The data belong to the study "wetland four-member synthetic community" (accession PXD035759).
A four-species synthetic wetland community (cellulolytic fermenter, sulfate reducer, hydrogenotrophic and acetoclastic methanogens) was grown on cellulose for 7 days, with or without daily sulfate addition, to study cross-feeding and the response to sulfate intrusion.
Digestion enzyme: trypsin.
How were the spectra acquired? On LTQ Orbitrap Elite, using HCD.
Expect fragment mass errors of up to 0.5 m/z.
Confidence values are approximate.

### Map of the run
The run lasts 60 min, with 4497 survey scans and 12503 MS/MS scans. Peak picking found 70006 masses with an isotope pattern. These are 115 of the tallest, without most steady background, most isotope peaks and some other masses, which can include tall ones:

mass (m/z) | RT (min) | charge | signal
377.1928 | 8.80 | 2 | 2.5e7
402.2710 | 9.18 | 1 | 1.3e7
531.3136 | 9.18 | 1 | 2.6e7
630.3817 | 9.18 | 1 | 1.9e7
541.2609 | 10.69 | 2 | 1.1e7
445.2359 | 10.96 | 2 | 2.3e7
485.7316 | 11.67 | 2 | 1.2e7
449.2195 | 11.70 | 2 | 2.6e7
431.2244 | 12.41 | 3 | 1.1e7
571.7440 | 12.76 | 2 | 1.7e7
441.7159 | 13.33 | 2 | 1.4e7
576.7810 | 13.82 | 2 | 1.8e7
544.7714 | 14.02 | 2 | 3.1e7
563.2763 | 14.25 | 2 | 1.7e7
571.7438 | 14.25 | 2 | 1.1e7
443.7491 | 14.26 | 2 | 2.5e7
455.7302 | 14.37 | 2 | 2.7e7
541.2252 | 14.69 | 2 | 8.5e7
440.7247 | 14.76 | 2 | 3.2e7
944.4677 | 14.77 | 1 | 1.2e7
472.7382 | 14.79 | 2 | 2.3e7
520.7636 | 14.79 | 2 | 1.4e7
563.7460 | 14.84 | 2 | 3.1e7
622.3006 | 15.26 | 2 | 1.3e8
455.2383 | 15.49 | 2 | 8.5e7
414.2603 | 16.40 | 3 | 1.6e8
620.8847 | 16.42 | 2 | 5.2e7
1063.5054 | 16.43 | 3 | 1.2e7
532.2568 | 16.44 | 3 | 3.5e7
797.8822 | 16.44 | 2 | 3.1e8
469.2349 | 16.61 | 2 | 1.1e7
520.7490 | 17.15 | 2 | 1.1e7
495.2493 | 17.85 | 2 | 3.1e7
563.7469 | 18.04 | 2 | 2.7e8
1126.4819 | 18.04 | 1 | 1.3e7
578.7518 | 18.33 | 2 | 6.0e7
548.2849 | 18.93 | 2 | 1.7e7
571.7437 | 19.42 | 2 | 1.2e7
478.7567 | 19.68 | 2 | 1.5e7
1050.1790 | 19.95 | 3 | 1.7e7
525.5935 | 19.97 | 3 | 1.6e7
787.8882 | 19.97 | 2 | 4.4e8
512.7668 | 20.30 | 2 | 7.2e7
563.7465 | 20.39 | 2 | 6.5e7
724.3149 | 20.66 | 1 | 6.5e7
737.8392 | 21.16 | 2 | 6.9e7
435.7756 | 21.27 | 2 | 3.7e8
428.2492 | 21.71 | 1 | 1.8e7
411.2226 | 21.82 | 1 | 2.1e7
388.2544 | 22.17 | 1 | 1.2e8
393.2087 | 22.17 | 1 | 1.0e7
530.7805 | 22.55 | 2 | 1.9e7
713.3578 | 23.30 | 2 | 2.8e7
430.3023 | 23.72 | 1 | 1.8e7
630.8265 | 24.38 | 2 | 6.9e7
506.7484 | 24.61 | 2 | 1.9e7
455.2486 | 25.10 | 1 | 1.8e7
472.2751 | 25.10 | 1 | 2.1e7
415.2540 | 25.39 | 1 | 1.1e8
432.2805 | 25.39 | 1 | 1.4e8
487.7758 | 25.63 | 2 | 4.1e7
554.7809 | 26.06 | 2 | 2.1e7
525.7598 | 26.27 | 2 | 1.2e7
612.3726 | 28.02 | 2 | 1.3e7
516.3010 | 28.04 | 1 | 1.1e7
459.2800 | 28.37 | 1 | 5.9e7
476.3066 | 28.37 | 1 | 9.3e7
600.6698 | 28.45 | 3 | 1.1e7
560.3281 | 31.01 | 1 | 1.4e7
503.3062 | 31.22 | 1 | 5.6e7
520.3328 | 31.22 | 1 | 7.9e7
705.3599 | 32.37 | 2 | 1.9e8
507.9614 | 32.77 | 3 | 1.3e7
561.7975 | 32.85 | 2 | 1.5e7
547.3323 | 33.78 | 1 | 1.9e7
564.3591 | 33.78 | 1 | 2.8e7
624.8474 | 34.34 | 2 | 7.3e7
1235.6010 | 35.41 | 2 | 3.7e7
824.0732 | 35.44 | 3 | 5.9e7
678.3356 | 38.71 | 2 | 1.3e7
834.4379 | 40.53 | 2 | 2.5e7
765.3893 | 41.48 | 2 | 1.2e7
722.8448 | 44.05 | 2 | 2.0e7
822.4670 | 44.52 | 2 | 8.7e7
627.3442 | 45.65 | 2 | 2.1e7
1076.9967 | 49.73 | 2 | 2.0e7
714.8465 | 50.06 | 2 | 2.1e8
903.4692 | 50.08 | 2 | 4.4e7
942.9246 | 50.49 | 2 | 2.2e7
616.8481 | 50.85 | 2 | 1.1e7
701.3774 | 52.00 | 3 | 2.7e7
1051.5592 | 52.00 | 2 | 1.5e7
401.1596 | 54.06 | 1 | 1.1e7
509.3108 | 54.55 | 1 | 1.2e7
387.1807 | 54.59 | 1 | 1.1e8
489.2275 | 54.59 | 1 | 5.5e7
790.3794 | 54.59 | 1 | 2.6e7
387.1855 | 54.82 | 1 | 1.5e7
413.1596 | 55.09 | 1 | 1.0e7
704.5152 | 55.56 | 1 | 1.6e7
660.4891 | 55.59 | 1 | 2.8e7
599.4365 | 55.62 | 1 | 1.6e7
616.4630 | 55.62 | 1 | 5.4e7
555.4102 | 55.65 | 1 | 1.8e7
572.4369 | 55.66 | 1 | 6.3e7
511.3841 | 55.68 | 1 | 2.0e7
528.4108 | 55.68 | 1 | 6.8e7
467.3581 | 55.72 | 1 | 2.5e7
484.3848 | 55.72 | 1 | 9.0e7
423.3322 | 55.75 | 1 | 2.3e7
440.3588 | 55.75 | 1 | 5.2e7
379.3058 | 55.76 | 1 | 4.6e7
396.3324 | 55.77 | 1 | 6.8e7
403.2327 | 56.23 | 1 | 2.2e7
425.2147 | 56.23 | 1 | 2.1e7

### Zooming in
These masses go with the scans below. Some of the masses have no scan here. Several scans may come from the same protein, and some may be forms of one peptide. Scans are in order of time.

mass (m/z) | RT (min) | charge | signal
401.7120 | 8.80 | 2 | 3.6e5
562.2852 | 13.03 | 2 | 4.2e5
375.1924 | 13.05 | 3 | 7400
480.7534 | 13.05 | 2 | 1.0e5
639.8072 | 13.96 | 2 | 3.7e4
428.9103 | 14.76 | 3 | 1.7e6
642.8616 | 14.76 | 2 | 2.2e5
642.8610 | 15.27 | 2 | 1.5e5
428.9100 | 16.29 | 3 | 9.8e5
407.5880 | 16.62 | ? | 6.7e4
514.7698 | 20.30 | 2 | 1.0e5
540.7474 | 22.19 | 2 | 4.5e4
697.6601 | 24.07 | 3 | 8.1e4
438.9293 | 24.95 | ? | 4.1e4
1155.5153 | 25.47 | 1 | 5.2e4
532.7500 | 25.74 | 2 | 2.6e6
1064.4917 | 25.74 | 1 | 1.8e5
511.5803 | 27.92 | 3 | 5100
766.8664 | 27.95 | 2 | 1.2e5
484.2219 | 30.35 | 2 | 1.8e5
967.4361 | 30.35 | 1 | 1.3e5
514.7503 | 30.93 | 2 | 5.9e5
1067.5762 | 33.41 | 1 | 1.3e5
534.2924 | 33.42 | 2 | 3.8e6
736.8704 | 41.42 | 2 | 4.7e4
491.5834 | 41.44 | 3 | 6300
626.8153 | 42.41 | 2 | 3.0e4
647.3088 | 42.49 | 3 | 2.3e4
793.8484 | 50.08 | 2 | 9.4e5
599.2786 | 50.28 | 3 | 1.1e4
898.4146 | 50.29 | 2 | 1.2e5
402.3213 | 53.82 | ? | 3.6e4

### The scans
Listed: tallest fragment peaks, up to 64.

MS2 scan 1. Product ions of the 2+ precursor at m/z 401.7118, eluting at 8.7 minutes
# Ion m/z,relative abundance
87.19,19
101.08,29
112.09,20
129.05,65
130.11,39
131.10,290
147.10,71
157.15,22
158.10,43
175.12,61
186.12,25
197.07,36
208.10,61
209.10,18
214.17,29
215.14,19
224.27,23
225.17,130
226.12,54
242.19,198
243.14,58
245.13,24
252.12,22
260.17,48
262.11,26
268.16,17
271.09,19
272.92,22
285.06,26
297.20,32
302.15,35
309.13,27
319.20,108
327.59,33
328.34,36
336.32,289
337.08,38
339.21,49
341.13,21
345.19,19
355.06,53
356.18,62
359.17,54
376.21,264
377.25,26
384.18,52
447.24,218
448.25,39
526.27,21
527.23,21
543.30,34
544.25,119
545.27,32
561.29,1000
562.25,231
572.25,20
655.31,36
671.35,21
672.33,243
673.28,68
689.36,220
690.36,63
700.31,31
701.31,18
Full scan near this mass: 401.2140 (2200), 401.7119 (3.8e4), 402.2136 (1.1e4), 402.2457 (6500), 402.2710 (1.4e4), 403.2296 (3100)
Hits:
1. IQNAGGSR (prob. 0.99)
Protein: peptidylprolyl isomerase (Ccel_3089, B8I055)
Identified fragments:
y1-H2O	157.15
y1-NH3	158.10
y1	175.12
a2	214.17
b2-NH3	225.17
b2	242.19
y2-NH3	245.13
y2	262.11
y3-NH3	302.15
y3	319.20
y7-H2O 2+	336.32
b3-NH3	339.21
b3	356.18
y4-NH3	359.17
y4	376.21
y4 M+1	377.25
y5	447.24
y5 M+1	448.25
y6-H2O	543.30
y6-NH3	544.25
y6-NH3 M+1	545.27
y6	561.29
y6 M+1	562.25
y7-H2O	671.35
y7-NH3	672.33
y7-NH3 M+1	673.28
y7	689.36
y7 M+1	690.36

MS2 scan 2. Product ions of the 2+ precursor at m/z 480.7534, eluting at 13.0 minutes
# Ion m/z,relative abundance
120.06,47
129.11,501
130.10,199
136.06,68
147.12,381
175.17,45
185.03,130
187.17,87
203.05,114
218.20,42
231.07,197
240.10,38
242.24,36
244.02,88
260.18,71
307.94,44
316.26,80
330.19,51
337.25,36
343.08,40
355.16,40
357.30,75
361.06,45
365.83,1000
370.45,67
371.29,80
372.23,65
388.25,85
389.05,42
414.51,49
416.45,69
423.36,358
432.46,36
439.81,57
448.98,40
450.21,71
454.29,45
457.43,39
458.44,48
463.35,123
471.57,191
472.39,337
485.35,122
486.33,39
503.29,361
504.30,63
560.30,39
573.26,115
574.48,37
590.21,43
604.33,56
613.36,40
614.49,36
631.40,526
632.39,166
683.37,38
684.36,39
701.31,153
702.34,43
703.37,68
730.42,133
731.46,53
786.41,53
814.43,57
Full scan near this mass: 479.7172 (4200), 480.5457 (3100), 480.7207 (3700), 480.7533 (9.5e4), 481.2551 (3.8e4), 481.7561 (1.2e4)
Hits:
1. DDVKDQIK (prob. 0.99)
Protein: peptidylprolyl isomerase (Ccel_3089, B8I055)
Identified fragments:
y1-H2O	129.11
y1	147.12
a2	203.05
b2	231.07
y2-H2O	242.24
y2	260.18
b3	330.19
y6 2+	365.83
y3-NH3	371.29
y3	388.25
y7 2+	423.36
precursor-H2O 2+	471.57
y4-H2O	485.35
y4	503.29
y4 M+1	504.30
b5	573.26
y5-H2O	613.36
y5	631.40
y5 M+1	632.39
b6-H2O	683.37
b6-NH3	684.36
b6	701.31
b6 M+1	702.34
y6	730.42
y6 M+1	731.46
a7	786.41
b7	814.43

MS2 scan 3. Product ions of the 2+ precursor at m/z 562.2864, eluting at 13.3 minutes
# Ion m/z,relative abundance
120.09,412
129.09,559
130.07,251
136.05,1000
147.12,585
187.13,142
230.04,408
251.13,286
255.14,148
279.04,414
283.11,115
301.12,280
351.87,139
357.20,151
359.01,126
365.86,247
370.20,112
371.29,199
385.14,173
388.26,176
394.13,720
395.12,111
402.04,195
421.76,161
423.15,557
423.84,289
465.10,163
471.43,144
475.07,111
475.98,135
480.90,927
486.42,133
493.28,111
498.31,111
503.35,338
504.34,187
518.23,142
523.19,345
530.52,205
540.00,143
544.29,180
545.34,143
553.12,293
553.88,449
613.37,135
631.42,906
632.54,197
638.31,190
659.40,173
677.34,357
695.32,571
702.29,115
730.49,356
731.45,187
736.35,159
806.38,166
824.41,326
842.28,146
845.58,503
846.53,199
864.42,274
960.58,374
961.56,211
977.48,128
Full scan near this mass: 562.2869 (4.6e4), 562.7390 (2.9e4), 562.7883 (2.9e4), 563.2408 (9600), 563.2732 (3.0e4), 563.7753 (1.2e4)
Compared with scan 2, this peptide measures about 163.07 Da heavier. The two peak together, so the shorter may have broken off the longer in the ion source. Recurring here: that scan's y1, y3, y4, y5, y6, y6 2+ and y7 2+. Shifted by that mass: scan 2's b2 to 394.13 (b3 here), b3 to 493.28 (b4 here), b5 to 736.35 (b6 here), b6 to 864.42 (b7 here), b7 to 977.48 (b8 here).
Hits:
1. YDDVKDQIK (prob. 0.99)
Protein: peptidylprolyl isomerase (Ccel_3089, B8I055)
Identified fragments:
y1-H2O	129.09
y1	147.12
a2	251.13
b2	279.04
y6 2+	365.86
y3-H2O	370.20
y3-NH3	371.29
y3	388.26
b3	394.13
b3 M+1	395.12
y7 2+	423.15
y8 2+	480.90
b4	493.28
y4	503.35
y5-H2O	613.37
y5	631.42
y5 M+1	632.54
y6	730.49
y6 M+1	731.45
b6	736.35
y7	845.58
y7 M+1	846.53
b7	864.42
y8	960.58
y8 M+1	961.56
b8	977.48

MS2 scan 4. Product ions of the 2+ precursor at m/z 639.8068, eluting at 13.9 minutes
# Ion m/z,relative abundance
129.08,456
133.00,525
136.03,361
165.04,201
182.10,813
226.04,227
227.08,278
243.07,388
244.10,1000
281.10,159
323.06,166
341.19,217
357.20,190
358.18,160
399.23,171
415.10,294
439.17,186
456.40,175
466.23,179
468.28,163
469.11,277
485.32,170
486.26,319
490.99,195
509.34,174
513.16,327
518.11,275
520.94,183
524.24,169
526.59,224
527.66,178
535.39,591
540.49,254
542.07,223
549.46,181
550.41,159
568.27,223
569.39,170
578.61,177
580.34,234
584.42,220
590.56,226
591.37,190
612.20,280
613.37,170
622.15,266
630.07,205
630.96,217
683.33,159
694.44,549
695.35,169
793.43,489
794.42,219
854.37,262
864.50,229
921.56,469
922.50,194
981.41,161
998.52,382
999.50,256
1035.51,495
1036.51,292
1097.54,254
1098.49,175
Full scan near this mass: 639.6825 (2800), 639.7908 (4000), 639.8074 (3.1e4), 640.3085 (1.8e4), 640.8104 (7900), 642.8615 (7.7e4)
Hits:
1. DQNGAVNNKGVY (prob. 0.99)
Protein: peptidylprolyl isomerase (Ccel_3089, B8I055)
Identified fragments:
Y immonium	136.03
y1	182.10
b2-H2O	226.04
b2-NH3	227.08
b2	244.10
y2	281.10
b3-NH3	341.19
b3	358.18
b4	415.10
y4	466.23
b5-H2O	468.28
b5-NH3	469.11
b5	486.26
b11 2+	549.46
b6-NH3	568.27
y5	580.34
precursor-H2O 2+	630.96
y6	694.44
y6 M+1	695.35
y7	793.43
y7 M+1	794.42
y8	864.50
y9	921.56
y9 M+1	922.50
b10-NH3	981.41
b10	998.52
b10 M+1	999.50
y10	1035.51
y10 M+1	1036.51
b11	1097.54
b11 M+1	1098.49

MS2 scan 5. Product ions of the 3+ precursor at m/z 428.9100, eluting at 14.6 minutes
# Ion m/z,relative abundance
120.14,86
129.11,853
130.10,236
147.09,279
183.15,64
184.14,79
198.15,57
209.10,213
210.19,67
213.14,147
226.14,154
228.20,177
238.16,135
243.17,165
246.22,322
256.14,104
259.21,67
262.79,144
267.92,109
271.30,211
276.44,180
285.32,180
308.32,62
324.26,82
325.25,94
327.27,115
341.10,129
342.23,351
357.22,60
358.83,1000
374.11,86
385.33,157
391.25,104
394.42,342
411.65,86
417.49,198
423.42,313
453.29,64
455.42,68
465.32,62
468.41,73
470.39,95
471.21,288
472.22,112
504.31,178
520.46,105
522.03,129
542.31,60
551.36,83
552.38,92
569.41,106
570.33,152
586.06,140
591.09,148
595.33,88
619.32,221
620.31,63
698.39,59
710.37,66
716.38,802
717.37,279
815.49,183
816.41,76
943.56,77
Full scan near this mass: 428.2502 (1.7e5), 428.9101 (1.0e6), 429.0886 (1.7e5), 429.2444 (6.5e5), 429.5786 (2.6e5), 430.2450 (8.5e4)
Hits:
1. NKVKVPDEEVK (prob. 0.99)
Protein: peptidylprolyl isomerase (Ccel_3089, B8I055)
Identified fragments:
y1-H2O	129.11
y1	147.09
b2-NH3	226.14
y2-H2O	228.20
b2	243.17
y2	246.22
b5-H2O 2+	276.44
b5 2+	285.32
b3-H2O	324.26
b3	342.23
y3-H2O	357.22
y6 2+	358.83
b7 2+ or y10 3+	391.25
b4-NH3	453.29
b4	470.39
y4	504.31
b9 2+	520.46
y9 2+	522.03
b5-H2O	551.36
b5	569.41
y10 2+	586.06
y5	619.32
y5 M+1	620.31
y6-H2O	698.39
y6	716.38
y6 M+1	717.37
y7	815.49
y7 M+1	816.41
y8	943.56

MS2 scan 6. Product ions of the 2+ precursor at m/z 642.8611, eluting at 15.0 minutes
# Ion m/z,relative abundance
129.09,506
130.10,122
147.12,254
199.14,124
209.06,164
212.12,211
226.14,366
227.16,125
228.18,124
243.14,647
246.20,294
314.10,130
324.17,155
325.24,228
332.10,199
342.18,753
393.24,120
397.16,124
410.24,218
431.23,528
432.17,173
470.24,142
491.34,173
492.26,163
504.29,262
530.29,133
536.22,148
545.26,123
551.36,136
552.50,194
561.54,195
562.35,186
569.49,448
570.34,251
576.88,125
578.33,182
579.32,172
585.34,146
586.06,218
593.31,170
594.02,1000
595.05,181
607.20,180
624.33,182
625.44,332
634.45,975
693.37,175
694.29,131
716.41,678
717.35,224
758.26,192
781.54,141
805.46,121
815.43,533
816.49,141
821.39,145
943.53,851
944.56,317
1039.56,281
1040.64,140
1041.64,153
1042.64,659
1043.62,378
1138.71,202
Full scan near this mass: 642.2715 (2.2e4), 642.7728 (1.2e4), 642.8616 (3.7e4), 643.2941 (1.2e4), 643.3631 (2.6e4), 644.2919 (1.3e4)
Same neutral mass as scan 5, in a different charge state and at about the same time. The peaks in common include scan 5's b5, y1, y2, y4, y6, y7, y8 and y10 2+.
Hits:
1. NKVKVPDEEVK (prob. 0.99)
Protein: peptidylprolyl isomerase (Ccel_3089, B8I055)
Identified fragments:
y1-H2O	129.09
y1	147.12
b2-NH3	226.14
b2	243.14
y2	246.20
b3-H2O	324.17
b3-NH3	325.24
b3	342.18
b4	470.24
y4	504.29
b5-H2O	551.36
b5	569.49
y10 2+	586.06
y6	716.41
y6 M+1	717.35
b7	781.54
y7	815.43
y7 M+1	816.49
y8	943.53
y8 M+1	944.56
b9	1039.56
b9 M+1	1040.64
y9	1042.64
y9 M+1	1043.62
b10	1138.71

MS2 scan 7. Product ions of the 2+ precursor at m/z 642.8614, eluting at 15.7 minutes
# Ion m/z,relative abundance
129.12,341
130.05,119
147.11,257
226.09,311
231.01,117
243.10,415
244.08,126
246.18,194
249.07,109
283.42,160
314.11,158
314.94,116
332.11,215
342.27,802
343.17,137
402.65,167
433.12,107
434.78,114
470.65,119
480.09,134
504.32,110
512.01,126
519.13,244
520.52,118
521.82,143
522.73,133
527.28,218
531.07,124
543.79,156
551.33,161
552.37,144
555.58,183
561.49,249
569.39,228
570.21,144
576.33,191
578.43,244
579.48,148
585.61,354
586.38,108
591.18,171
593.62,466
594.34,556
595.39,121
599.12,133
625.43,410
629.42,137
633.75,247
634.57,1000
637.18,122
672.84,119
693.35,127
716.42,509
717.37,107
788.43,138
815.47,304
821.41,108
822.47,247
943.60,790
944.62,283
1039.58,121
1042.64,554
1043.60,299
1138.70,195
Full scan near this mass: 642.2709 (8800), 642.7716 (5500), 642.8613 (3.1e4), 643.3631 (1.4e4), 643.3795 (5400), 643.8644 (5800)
Same neutral mass as scan 5, at another charge. The peaks in common include scan 5's b9 2+, y1, y2, y4, y6, y7, y8 and y9 2+.
Hits:
1. NKVKVPDEEVK (prob. 0.99)
Protein: peptidylprolyl isomerase (Ccel_3089, B8I055)
Identified fragments:
y1-H2O	129.12
y1	147.11
b2-NH3	226.09
b2	243.10
y2	246.18
b3	342.27
y4	504.32
b9 2+	520.52
y9 2+	521.82
b5-H2O	551.33
b5	569.39
y6	716.42
y6 M+1	717.37
y7	815.47
y8	943.60
y8 M+1	944.62
b9	1039.58
y9	1042.64
y9 M+1	1043.60
b10	1138.70

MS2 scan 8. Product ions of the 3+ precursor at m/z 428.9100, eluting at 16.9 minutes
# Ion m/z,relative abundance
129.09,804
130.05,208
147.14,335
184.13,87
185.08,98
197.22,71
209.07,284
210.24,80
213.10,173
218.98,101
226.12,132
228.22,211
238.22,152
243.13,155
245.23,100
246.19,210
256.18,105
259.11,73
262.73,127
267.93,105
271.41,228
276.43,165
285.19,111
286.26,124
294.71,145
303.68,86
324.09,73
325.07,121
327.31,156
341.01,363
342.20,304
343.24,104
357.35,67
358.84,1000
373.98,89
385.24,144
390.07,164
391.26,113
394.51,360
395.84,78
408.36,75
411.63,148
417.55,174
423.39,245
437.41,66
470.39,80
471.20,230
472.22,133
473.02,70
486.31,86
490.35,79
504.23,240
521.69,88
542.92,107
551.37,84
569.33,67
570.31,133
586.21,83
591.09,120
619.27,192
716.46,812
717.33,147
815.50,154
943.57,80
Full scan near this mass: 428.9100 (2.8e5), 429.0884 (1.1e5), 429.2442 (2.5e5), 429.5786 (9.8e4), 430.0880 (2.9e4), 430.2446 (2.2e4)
The same precursor as scan 5, but 2 min later. Recurring here: that scan's y1, y2, y4, y5, y6, y6 2+, y7 and y8.
Hits:
1. NKVKVPDEEVK (prob. 0.99)
Protein: peptidylprolyl isomerase (Ccel_3089, B8I055)
Identified fragments:
y1-H2O	129.09
y1	147.14
b2-NH3	226.12
b2	243.13
y2	246.19
b5 2+	285.19
y3-H2O	357.35
y6 2+	358.84
y7 2+	408.36
b4	470.39
y4	504.23
b5-H2O	551.37
b5	569.33
y5	619.27
y6	716.46
y6 M+1	717.33
y7	815.50
y8	943.57

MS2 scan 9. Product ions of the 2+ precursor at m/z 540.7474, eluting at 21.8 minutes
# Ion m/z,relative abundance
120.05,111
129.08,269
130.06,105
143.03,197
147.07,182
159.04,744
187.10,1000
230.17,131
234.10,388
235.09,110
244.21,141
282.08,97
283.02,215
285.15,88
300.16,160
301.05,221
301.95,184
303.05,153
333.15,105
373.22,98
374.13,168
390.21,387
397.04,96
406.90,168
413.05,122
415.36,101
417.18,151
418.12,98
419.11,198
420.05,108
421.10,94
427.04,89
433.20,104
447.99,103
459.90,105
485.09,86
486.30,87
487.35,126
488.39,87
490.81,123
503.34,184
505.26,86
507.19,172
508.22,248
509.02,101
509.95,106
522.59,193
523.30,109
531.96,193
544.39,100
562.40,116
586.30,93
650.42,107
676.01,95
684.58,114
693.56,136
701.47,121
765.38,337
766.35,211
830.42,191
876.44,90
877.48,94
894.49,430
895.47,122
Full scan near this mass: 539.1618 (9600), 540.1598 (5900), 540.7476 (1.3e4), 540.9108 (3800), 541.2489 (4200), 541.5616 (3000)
Hits:
1. DAEDM(ox)LGVSK (prob. 0.99)
Protein: Efflux transporter, RND family, MFP subunit (Ccel_0468, B8I6F8)
Identified fragments:
y1-H2O	129.08
y1	147.07
a2	159.04
b2	187.10
y2	234.10
y3	333.15
y4-NH3	373.22
y4	390.21
b4-H2O	413.05
y5-NH3	486.30
y5	503.34
precursor-H2O 2+	531.96
y6	650.42
y7	765.38
y7 M+1	766.35
y8-H2O	876.44
y8	894.49
y8 M+1	895.47

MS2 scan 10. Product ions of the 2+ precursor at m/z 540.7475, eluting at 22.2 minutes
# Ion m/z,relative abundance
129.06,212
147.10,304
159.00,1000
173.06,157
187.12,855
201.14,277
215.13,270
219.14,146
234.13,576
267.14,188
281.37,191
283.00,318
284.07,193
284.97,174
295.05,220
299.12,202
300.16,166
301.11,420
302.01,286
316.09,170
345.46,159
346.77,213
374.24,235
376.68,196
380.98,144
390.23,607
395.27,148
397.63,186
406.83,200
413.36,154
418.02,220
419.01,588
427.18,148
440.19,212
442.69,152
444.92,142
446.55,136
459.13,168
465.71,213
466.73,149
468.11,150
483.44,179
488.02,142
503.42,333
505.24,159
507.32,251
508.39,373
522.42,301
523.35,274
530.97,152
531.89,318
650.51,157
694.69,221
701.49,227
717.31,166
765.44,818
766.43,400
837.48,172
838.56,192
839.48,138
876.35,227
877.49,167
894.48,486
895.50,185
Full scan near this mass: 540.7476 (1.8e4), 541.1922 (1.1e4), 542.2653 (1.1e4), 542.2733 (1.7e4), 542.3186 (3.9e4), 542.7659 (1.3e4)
The same precursor as scan 9 and at about the same time. Recurring here: that scan's b2, y1, y2, y4, y5, y6, y7 and y8.
Hits:
1. DAEDM(ox)LGVSK (prob. 0.99)
Protein: Efflux transporter, RND family, MFP subunit (Ccel_0468, B8I6F8)
Identified fragments:
y1-H2O	129.06
y1	147.10
a2	159.00
b2	187.12
y2	234.13
b3	316.09
y4	390.23
y9 2+	483.44
y5	503.42
precursor-H2O 2+	531.89
y6	650.51
y7	765.44
y7 M+1	766.43
y8	894.48
y8 M+1	895.50

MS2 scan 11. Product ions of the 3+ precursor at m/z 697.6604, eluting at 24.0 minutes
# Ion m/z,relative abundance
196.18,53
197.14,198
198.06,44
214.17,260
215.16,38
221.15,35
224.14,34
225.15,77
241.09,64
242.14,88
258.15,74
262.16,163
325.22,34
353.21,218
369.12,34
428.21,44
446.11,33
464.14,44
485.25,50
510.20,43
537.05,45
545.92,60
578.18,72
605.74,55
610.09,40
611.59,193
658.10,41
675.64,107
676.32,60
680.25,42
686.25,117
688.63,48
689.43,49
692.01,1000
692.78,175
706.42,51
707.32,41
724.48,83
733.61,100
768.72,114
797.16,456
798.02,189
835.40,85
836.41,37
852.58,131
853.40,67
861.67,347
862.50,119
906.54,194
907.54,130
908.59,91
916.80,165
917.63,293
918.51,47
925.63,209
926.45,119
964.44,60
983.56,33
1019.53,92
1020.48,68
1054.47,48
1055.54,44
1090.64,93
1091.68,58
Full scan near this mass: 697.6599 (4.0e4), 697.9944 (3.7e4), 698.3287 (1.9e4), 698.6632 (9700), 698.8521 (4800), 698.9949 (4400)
Hits:
1. QIQEGADMQALAEKNSDDK (prob. 0.98)
Protein: peptidylprolyl isomerase (Ccel_3089, B8I055)
Identified fragments:
a2	214.17
b2-H2O	224.14
b2-NH3	225.15
b2	242.14
y2	262.16
b3-NH3	353.21
y4	464.14
y10 2+	545.92
y5	578.18
y11 2+	610.09
y12 2+	675.64
y6-NH3	689.43
precursor-H2O 3+	692.01
y6	706.42
y14 2+	768.72
y15 2+	797.16
y7	835.40
y7 M+1	836.41
y16-H2O 2+	852.58
y16 2+	861.67
y8	906.54
y8 M+1	907.54
y17 2+	925.63
b9-H2O	983.56
y9	1019.53
y9 M+1	1020.48
b10-H2O	1054.47
y10	1090.64
y10 M+1	1091.68

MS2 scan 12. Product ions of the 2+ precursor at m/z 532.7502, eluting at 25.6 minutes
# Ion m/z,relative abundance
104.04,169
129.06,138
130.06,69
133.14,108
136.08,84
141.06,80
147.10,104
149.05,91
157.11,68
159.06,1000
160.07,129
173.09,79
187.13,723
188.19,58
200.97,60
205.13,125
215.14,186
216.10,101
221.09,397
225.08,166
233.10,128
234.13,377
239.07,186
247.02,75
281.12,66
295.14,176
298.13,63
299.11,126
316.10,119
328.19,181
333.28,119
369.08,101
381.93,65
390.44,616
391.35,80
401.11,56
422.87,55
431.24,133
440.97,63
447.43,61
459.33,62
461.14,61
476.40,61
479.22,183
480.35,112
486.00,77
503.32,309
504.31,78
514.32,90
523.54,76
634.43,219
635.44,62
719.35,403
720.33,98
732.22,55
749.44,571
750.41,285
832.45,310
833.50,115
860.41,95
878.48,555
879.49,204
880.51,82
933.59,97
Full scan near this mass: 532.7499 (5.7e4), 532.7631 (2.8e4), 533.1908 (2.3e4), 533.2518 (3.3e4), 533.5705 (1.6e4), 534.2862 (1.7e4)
Against scan 9, this peptide measures about 15.99 Da lighter. Recurring here: that scan's b2, y1, y2, y3, y4 and y5. Moved by the same mass: scan 9's y6 to 634.43, y7 to 749.44, y8 to 878.48.
Hits:
1. DAEDMLGVSK (prob. 0.99)
Protein: Efflux transporter, RND family, MFP subunit (Ccel_0468, B8I6F8)
Identified fragments:
M immonium	104.04
y1-H2O	129.06
y1	147.10
a2	159.06
b2	187.13
y2	234.13
b3-H2O	298.13
b3	316.10
y3	333.28
y4	390.44
y4 M+1	391.35
b4	431.24
y5	503.32
y5 M+1	504.31
y6	634.43
y6 M+1	635.44
b7	732.22
y7	749.44
y7 M+1	750.41
y8	878.48
y8 M+1	879.49

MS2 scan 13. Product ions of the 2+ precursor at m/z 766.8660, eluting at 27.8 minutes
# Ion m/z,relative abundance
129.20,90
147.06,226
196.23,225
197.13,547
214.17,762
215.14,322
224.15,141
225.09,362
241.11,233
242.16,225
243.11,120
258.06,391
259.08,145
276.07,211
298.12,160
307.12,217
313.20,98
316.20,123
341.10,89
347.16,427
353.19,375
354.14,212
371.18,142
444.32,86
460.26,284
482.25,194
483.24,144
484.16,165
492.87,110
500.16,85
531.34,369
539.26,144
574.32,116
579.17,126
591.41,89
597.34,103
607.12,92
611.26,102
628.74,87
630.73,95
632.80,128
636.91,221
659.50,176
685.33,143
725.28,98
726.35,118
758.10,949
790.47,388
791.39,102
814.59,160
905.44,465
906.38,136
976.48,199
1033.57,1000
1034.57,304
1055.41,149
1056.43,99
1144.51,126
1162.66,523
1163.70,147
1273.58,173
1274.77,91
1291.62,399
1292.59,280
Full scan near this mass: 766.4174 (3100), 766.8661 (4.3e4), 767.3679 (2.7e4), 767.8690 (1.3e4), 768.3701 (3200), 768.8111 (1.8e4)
Hits:
1. QIQ(deam)EGADMQALAEK (prob. 0.95)
Protein: peptidylprolyl isomerase (Ccel_3089, B8I055)
Identified fragments:
y1-H2O	129.20
y1	147.06
a2	214.17
b2-H2O	224.15
b2-NH3	225.09
b2	242.16
y2	276.07
y3	347.16
b3-H2O	353.19
b3	371.18
y4	460.26
b4-H2O	482.25
b4	500.16
y5	531.34
b5-H2O	539.26
b6-NH3	611.26
y6	659.50
b7-H2O	725.28
b7-NH3	726.35
precursor-H2O 2+	758.10
y7	790.47
y7 M+1	791.39
y8	905.44
y8 M+1	906.38
y9	976.48
y10	1033.57
y10 M+1	1034.57
b10-H2O	1055.41
y11-H2O	1144.51
y11	1162.66
y11 M+1	1163.70
y12-H2O	1273.58
y12-H2O M+1	1274.77
y12	1291.62
y12 M+1	1292.59

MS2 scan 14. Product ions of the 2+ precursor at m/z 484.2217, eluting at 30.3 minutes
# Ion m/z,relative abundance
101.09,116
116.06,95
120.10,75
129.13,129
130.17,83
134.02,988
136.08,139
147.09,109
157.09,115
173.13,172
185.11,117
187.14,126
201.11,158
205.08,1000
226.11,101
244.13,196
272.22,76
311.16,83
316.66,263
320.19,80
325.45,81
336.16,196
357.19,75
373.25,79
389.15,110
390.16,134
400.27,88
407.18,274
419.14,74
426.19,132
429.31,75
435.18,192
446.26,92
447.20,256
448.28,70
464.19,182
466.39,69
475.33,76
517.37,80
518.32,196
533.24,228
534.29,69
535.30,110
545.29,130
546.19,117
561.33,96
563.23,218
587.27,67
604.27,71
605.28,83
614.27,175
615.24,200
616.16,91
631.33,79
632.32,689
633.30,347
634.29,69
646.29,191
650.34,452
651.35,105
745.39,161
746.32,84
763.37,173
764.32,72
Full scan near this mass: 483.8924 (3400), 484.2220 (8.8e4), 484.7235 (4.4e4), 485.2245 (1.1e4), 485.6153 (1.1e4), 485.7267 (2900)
Hits:
1. QDYGVSLAD (prob. 0.99)
Protein: peptidylprolyl isomerase (Ccel_3089, B8I055)
Identified fragments:
a1	101.09
y1-H2O	116.06
y1	134.02
Y immonium	136.08
y2	205.08
b2-H2O	226.11
b2	244.13
b3-H2O	389.15
b3-NH3	390.16
b3	407.18
b4-H2O	446.26
b4-NH3	447.20
b4-NH3 M+1	448.28
b4	464.19
precursor-H2O 2+	475.33
a5	535.30
b5-H2O	545.29
y6	561.33
b5	563.23
b6-H2O	632.32
b6-H2O M+1	633.30
b6	650.34
b6 M+1	651.35
b7-H2O	745.39
b7	763.37
b7 M+1	764.32

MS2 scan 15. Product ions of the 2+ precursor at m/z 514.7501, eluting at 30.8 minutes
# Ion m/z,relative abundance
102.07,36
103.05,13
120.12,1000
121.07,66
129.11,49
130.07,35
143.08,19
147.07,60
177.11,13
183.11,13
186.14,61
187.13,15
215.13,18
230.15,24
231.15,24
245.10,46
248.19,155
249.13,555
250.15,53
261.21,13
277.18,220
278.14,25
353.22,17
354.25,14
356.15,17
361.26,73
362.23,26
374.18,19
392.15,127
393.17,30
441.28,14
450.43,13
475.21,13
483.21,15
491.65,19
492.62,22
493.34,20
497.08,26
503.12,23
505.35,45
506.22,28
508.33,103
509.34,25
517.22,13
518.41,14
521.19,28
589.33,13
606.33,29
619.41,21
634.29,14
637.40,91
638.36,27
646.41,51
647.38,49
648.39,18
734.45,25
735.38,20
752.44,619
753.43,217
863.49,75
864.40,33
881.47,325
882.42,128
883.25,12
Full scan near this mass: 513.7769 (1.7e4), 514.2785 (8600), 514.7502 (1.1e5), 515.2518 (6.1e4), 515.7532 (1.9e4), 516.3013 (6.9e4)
Hits:
1. FEDEFLTK (prob. 0.99)
Protein: peptidylprolyl isomerase (Ccel_3089, B8I055)
Identified fragments:
y1-H2O	129.11
y1	147.07
y2-H2O	230.15
y2-NH3	231.15
y2	248.19
a2	249.13
b2	277.18
y3	361.26
y3 M+1	362.23
b3	392.15
b3 M+1	393.17
b4-H2O	503.12
y4	508.33
y4 M+1	509.34
b4	521.19
y5-H2O	619.41
y5	637.40
y5 M+1	638.36
y6-H2O	734.45
y6	752.44
y6 M+1	753.43
y7-H2O	863.49
y7	881.47
b7	882.42
b7 M+1	883.25

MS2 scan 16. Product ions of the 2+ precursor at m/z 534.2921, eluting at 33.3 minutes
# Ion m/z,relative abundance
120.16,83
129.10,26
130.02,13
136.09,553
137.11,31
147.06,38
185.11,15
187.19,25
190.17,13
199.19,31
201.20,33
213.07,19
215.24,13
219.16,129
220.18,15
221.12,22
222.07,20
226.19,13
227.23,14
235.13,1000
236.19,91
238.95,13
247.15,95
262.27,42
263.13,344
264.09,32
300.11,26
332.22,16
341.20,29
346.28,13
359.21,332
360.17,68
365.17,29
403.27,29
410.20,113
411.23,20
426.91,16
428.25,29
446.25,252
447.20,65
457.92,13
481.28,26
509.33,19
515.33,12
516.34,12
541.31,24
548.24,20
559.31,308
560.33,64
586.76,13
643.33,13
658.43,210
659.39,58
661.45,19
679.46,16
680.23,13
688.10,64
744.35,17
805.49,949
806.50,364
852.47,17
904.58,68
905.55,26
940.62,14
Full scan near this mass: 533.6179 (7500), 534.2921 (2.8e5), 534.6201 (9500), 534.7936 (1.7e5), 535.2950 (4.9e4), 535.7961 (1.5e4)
Hits:
1. YVFVISPDK (prob. 0.99)
Protein: Efflux transporter, RND family, MFP subunit (Ccel_0468, B8I6F8)
Identified fragments:
F immonium	120.16
y1-H2O	129.10
y1	147.06
a2	235.13
y2	262.27
b2	263.13
y3-H2O	341.20
y3	359.21
y3 M+1	360.17
y7 2+	403.27
b3	410.20
b3 M+1	411.23
y4-H2O	428.25
y4	446.25
y4 M+1	447.20
a4	481.28
b4	509.33
y5-H2O	541.31
y5	559.31
y5 M+1	560.33
y6	658.43
y6 M+1	659.39
y7	805.49
y8	904.58
y8 M+1	905.55

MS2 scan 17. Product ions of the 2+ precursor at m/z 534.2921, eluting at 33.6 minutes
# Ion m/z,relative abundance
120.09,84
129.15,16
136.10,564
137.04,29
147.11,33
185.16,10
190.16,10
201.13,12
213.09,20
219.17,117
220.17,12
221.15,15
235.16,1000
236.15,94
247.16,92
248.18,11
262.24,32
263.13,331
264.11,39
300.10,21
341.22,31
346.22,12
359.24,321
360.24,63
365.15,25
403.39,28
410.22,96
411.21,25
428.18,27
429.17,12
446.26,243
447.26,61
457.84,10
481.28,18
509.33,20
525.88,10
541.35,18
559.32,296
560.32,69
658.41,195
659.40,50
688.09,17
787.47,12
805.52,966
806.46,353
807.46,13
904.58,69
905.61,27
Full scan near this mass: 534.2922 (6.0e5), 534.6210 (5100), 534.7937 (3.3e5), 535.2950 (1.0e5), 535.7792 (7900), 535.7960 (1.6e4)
The same precursor as scan 16 and at about the same time. Recurring here: that scan's y2, y3, y4, y5, y6, y7, y7 2+ and y8.
Hits:
1. YVFVISPDK (prob. 0.99)
Protein: Efflux transporter, RND family, MFP subunit (Ccel_0468, B8I6F8)
Identified fragments:
F immonium	120.09
y1	147.11
a2	235.16
y2	262.24
b2	263.13
y3-H2O	341.22
y3	359.24
y3 M+1	360.24
y7 2+	403.39
b3	410.22
b3 M+1	411.21
y4-H2O	428.18
y4	446.26
y4 M+1	447.26
b4	509.33
y5	559.32
y5 M+1	560.32
y6	658.41
y6 M+1	659.40
y7	805.52
y8	904.58
y8 M+1	905.61

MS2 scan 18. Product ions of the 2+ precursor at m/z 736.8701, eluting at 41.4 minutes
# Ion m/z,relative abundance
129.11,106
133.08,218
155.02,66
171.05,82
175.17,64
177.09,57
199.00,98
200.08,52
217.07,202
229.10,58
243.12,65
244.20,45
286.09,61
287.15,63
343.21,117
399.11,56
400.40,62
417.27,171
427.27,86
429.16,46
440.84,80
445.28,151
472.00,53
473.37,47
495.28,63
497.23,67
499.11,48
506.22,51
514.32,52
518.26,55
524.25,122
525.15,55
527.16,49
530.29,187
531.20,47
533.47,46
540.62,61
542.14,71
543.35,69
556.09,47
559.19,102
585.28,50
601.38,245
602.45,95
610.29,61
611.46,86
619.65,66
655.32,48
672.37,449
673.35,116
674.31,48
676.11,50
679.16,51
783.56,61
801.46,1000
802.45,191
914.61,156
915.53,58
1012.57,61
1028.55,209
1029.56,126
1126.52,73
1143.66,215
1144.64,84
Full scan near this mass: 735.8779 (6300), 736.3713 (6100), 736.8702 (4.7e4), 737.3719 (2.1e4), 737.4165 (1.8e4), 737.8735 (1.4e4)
Hits:
1. TDLDNIEAAINQR (prob. 0.99)
Protein: peptidylprolyl isomerase (Ccel_3089, B8I055)
Identified fragments:
y1	175.17
b2-H2O	199.00
b2	217.07
y2-NH3	286.09
y3	417.27
b4-H2O	427.27
b4	445.28
y4	530.29
b5	559.19
y5	601.38
y5 M+1	602.45
y6	672.37
y6 M+1	673.35
y7	801.46
y7 M+1	802.45
y8	914.61
y9	1028.55
y9 M+1	1029.56
y10-NH3	1126.52
y10	1143.66
y10 M+1	1144.64

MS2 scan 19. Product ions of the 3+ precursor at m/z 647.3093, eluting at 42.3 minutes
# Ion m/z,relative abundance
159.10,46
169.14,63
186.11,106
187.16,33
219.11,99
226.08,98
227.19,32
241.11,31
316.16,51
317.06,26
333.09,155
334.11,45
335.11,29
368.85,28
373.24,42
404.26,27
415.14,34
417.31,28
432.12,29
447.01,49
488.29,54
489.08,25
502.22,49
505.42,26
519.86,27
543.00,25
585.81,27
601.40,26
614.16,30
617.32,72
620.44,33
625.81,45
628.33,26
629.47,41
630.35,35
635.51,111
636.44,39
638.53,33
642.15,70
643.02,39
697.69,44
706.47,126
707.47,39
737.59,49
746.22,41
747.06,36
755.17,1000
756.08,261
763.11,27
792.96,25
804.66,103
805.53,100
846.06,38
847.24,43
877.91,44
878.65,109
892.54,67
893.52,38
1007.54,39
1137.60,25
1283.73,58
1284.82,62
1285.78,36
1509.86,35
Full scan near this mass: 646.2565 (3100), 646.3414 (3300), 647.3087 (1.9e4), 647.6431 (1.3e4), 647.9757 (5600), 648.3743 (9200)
Hits:
1. GQM(ox)VPQFEDWAFANRK (prob. 0.99)
Protein: peptidylprolyl isomerase (Ccel_3089, B8I055)
Identified fragments:
W immonium	159.10
b2-NH3	169.14
b2	186.11
b3-NH3	316.16
b3	333.09
b4-NH3	415.14
y3	417.31
b4	432.12
y4	488.29
y5	635.51
y5 M+1	636.44
y6	706.47
y6 M+1	707.47
y12 2+	755.17
y13 2+	804.66
y14 2+	877.91
y7	892.54
y7 M+1	893.52
y8	1007.54
y10	1283.73

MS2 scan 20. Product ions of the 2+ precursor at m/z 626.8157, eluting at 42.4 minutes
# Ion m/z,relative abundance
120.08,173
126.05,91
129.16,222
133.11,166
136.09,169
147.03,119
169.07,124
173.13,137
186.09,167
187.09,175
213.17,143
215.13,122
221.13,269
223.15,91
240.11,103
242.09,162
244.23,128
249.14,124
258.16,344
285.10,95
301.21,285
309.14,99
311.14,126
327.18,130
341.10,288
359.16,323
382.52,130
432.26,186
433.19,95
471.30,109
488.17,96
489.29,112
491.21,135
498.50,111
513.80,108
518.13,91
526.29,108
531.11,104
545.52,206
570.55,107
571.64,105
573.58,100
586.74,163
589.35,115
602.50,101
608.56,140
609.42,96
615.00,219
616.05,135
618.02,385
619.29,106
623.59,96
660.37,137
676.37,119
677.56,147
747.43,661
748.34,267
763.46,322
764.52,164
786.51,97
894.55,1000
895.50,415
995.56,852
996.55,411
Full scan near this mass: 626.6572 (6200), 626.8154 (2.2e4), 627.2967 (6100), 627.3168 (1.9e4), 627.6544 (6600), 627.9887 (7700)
Hits:
1. SGLTFSDIMGPK (prob. 0.99)
Protein: CBS domain protein (MCON_2017, F4BWT7, Methanothrix soehngenii)
Identified fragments:
F immonium	120.08
y1-H2O	129.16
y1	147.03
b3-H2O	240.11
y2	244.23
b3	258.16
y3	301.21
b4	359.16
y4	432.26
y9 2+	498.50
precursor-H2O 2+	618.02
y6	660.37
y7	747.43
y7 M+1	748.34
y8	894.55
y8 M+1	895.50
y9	995.56
y9 M+1	996.55

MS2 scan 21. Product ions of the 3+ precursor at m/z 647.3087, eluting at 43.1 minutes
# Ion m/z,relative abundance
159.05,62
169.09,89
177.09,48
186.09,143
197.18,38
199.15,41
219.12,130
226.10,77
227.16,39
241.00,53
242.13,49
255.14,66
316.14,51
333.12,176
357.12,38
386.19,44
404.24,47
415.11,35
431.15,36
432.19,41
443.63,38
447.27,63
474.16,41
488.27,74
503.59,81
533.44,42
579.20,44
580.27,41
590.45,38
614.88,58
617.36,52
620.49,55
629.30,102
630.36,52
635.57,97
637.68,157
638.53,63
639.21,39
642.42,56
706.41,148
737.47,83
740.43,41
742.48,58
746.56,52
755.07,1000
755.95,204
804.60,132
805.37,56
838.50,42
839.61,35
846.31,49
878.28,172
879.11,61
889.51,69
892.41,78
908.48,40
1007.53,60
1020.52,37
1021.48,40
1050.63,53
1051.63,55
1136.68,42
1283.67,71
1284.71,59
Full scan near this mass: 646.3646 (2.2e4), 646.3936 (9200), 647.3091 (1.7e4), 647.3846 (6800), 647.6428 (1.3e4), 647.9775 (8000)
The same precursor as scan 19. Shared peaks include scan 19's y4, y6, y7, y8, y10, y12 2+, y13 2+ and y14 2+.
Hits:
1. GQM(ox)VPQFEDWAFANRK (prob. 0.99)
Protein: peptidylprolyl isomerase (Ccel_3089, B8I055)
Identified fragments:
W immonium	159.05
b2-NH3	169.09
b2	186.09
b3-NH3	316.14
b3	333.12
a4	404.24
b4	432.19
y4	488.27
y5-H2O	617.36
a6	629.30
y10 2+	642.42
y6	706.41
y12 2+	755.07
y13 2+	804.60
y14 2+	878.28
y7	892.41
y8	1007.53
y9	1136.68
y10	1283.67
y10 M+1	1284.71

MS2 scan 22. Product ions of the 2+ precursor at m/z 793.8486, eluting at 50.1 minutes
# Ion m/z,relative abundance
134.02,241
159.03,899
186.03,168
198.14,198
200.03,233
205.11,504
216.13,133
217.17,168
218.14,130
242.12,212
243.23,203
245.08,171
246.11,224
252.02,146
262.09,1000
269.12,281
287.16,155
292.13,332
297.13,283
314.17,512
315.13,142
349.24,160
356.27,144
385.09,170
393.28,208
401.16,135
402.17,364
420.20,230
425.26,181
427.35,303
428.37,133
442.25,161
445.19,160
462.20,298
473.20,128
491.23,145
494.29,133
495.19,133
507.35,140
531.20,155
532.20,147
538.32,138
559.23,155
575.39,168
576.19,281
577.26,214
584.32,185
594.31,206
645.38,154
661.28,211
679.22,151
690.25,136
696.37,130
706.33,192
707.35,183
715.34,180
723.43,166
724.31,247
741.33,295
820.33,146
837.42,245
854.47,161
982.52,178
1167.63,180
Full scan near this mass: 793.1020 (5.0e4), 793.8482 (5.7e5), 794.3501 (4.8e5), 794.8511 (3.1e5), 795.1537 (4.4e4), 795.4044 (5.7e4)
Hits:
1. FNMNSFLQNAQSAD (prob. 0.99)
Protein: peptidylprolyl isomerase (Ccel_3089, B8I055)
Identified fragments:
y1	134.02
y2	205.11
b2-NH3	245.08
b2	262.09
y3	292.13
b3	393.28
y4-H2O	402.17
y4	420.20
y5-H2O	473.20
y5	491.23
b4	507.35
b5-H2O	576.19
b5	594.31
y7-H2O	715.34
b6-NH3	724.31
b6	741.33
b7-NH3	837.42
b7	854.47
b8	982.52
b10	1167.63

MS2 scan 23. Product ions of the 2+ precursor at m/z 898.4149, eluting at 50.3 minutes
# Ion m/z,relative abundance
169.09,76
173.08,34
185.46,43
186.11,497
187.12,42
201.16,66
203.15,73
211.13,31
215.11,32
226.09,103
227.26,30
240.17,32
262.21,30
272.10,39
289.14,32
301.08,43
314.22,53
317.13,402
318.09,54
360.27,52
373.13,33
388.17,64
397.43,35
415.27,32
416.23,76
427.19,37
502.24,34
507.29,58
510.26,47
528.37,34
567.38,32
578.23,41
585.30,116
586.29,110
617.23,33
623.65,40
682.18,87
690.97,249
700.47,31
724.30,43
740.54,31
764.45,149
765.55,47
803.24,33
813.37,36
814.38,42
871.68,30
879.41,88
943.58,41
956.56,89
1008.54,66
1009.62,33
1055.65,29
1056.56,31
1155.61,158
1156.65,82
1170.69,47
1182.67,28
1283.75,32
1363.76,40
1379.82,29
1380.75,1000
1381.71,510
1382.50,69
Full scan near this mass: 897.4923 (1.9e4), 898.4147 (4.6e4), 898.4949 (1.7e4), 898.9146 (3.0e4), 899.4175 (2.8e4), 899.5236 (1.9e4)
Hits:
1. GQMVPQFEDWAFANR (prob. 0.99)
Protein: peptidylprolyl isomerase (Ccel_3089, B8I055)
Identified fragments:
b2-NH3	169.09
b2	186.11
y2-NH3	272.10
b3	317.13
y3	360.27
a4	388.17
b4	416.23
y4	507.29
y11 2+	690.97
y12 2+	740.54
y6	764.45
y6 M+1	765.55
y7	879.41
y8	1008.54
y8 M+1	1009.62
y9	1155.61
y9 M+1	1156.65
y10	1283.75
y11	1380.75
y11 M+1	1381.71

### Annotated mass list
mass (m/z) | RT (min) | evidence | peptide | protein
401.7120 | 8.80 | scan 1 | IQNAGGSR | peptidylprolyl isomerase (B8I055)
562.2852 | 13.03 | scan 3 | YDDVKDQIK | peptidylprolyl isomerase (B8I055)
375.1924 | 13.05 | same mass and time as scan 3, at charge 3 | YDDVKDQIK | peptidylprolyl isomerase (B8I055)
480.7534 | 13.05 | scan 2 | DDVKDQIK | peptidylprolyl isomerase (B8I055)
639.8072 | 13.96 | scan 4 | DQNGAVNNKGVY | peptidylprolyl isomerase (B8I055)
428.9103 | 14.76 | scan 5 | NKVKVPDEEVK | peptidylprolyl isomerase (B8I055)
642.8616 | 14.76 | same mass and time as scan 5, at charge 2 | NKVKVPDEEVK | peptidylprolyl isomerase (B8I055)
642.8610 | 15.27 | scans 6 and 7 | NKVKVPDEEVK | peptidylprolyl isomerase (B8I055)
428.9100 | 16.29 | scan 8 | NKVKVPDEEVK | peptidylprolyl isomerase (B8I055)
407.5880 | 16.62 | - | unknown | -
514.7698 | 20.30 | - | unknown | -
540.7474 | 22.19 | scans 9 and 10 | DAEDM(ox)LGVSK | Efflux transporter, RND family, MFP subunit (B8I6F8)
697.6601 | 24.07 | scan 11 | QIQEGADMQALAEKNSDDK | peptidylprolyl isomerase (B8I055)
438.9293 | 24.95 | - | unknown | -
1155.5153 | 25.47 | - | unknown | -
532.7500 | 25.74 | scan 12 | DAEDMLGVSK | Efflux transporter, RND family, MFP subunit (B8I6F8)
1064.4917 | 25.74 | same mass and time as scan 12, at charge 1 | DAEDMLGVSK | Efflux transporter, RND family, MFP subunit (B8I6F8)
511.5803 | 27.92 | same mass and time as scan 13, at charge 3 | QIQ(deam)EGADMQALAEK | peptidylprolyl isomerase (B8I055)
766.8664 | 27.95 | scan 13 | QIQ(deam)EGADMQALAEK | peptidylprolyl isomerase (B8I055)
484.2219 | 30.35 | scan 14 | QDYGVSLAD | peptidylprolyl isomerase (B8I055)
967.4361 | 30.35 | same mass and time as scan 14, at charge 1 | QDYGVSLAD | peptidylprolyl isomerase (B8I055)
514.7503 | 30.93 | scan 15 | FEDEFLTK | peptidylprolyl isomerase (B8I055)
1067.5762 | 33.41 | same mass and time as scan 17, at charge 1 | YVFVISPDK | Efflux transporter, RND family, MFP subunit (B8I6F8)
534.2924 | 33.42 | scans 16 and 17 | YVFVISPDK | Efflux transporter, RND family, MFP subunit (B8I6F8)
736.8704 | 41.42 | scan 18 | TDLDNIEAAINQR | peptidylprolyl isomerase (B8I055)
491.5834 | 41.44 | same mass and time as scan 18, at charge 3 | TDLDNIEAAINQR | peptidylprolyl isomerase (B8I055)
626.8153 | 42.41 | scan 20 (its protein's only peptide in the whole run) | SGLTFSDIMGPK | CBS domain protein (F4BWT7) (rests on one peptide)
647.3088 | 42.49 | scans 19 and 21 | GQM(ox)VPQFEDWAFANRK | peptidylprolyl isomerase (B8I055)
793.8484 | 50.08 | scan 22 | FNMNSFLQNAQSAD | peptidylprolyl isomerase (B8I055)
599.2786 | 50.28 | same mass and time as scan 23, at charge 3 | GQMVPQFEDWAFANR | peptidylprolyl isomerase (B8I055)
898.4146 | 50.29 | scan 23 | GQMVPQFEDWAFANR | peptidylprolyl isomerase (B8I055)
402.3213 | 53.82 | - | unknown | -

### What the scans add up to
- Scans 1, 2, 3, 4, 5, 6, 7, 8, 11, 13, 14, 15, 18, 19, 21, 22 and 23: 13 peptides of peptidylprolyl isomerase (Ccel_3089, B8I055). These scans cover residues 61-74, 121-141, 150-158, 178-188, 237-267, 272-287, 313-321 and 329-336 of its 363 residues.
- Scans 9, 10, 12, 16 and 17: 2 peptides of Efflux transporter, RND family, MFP subunit (Ccel_0468, B8I6F8). These scans cover residues 183-192 and 388-396 of its 445 residues.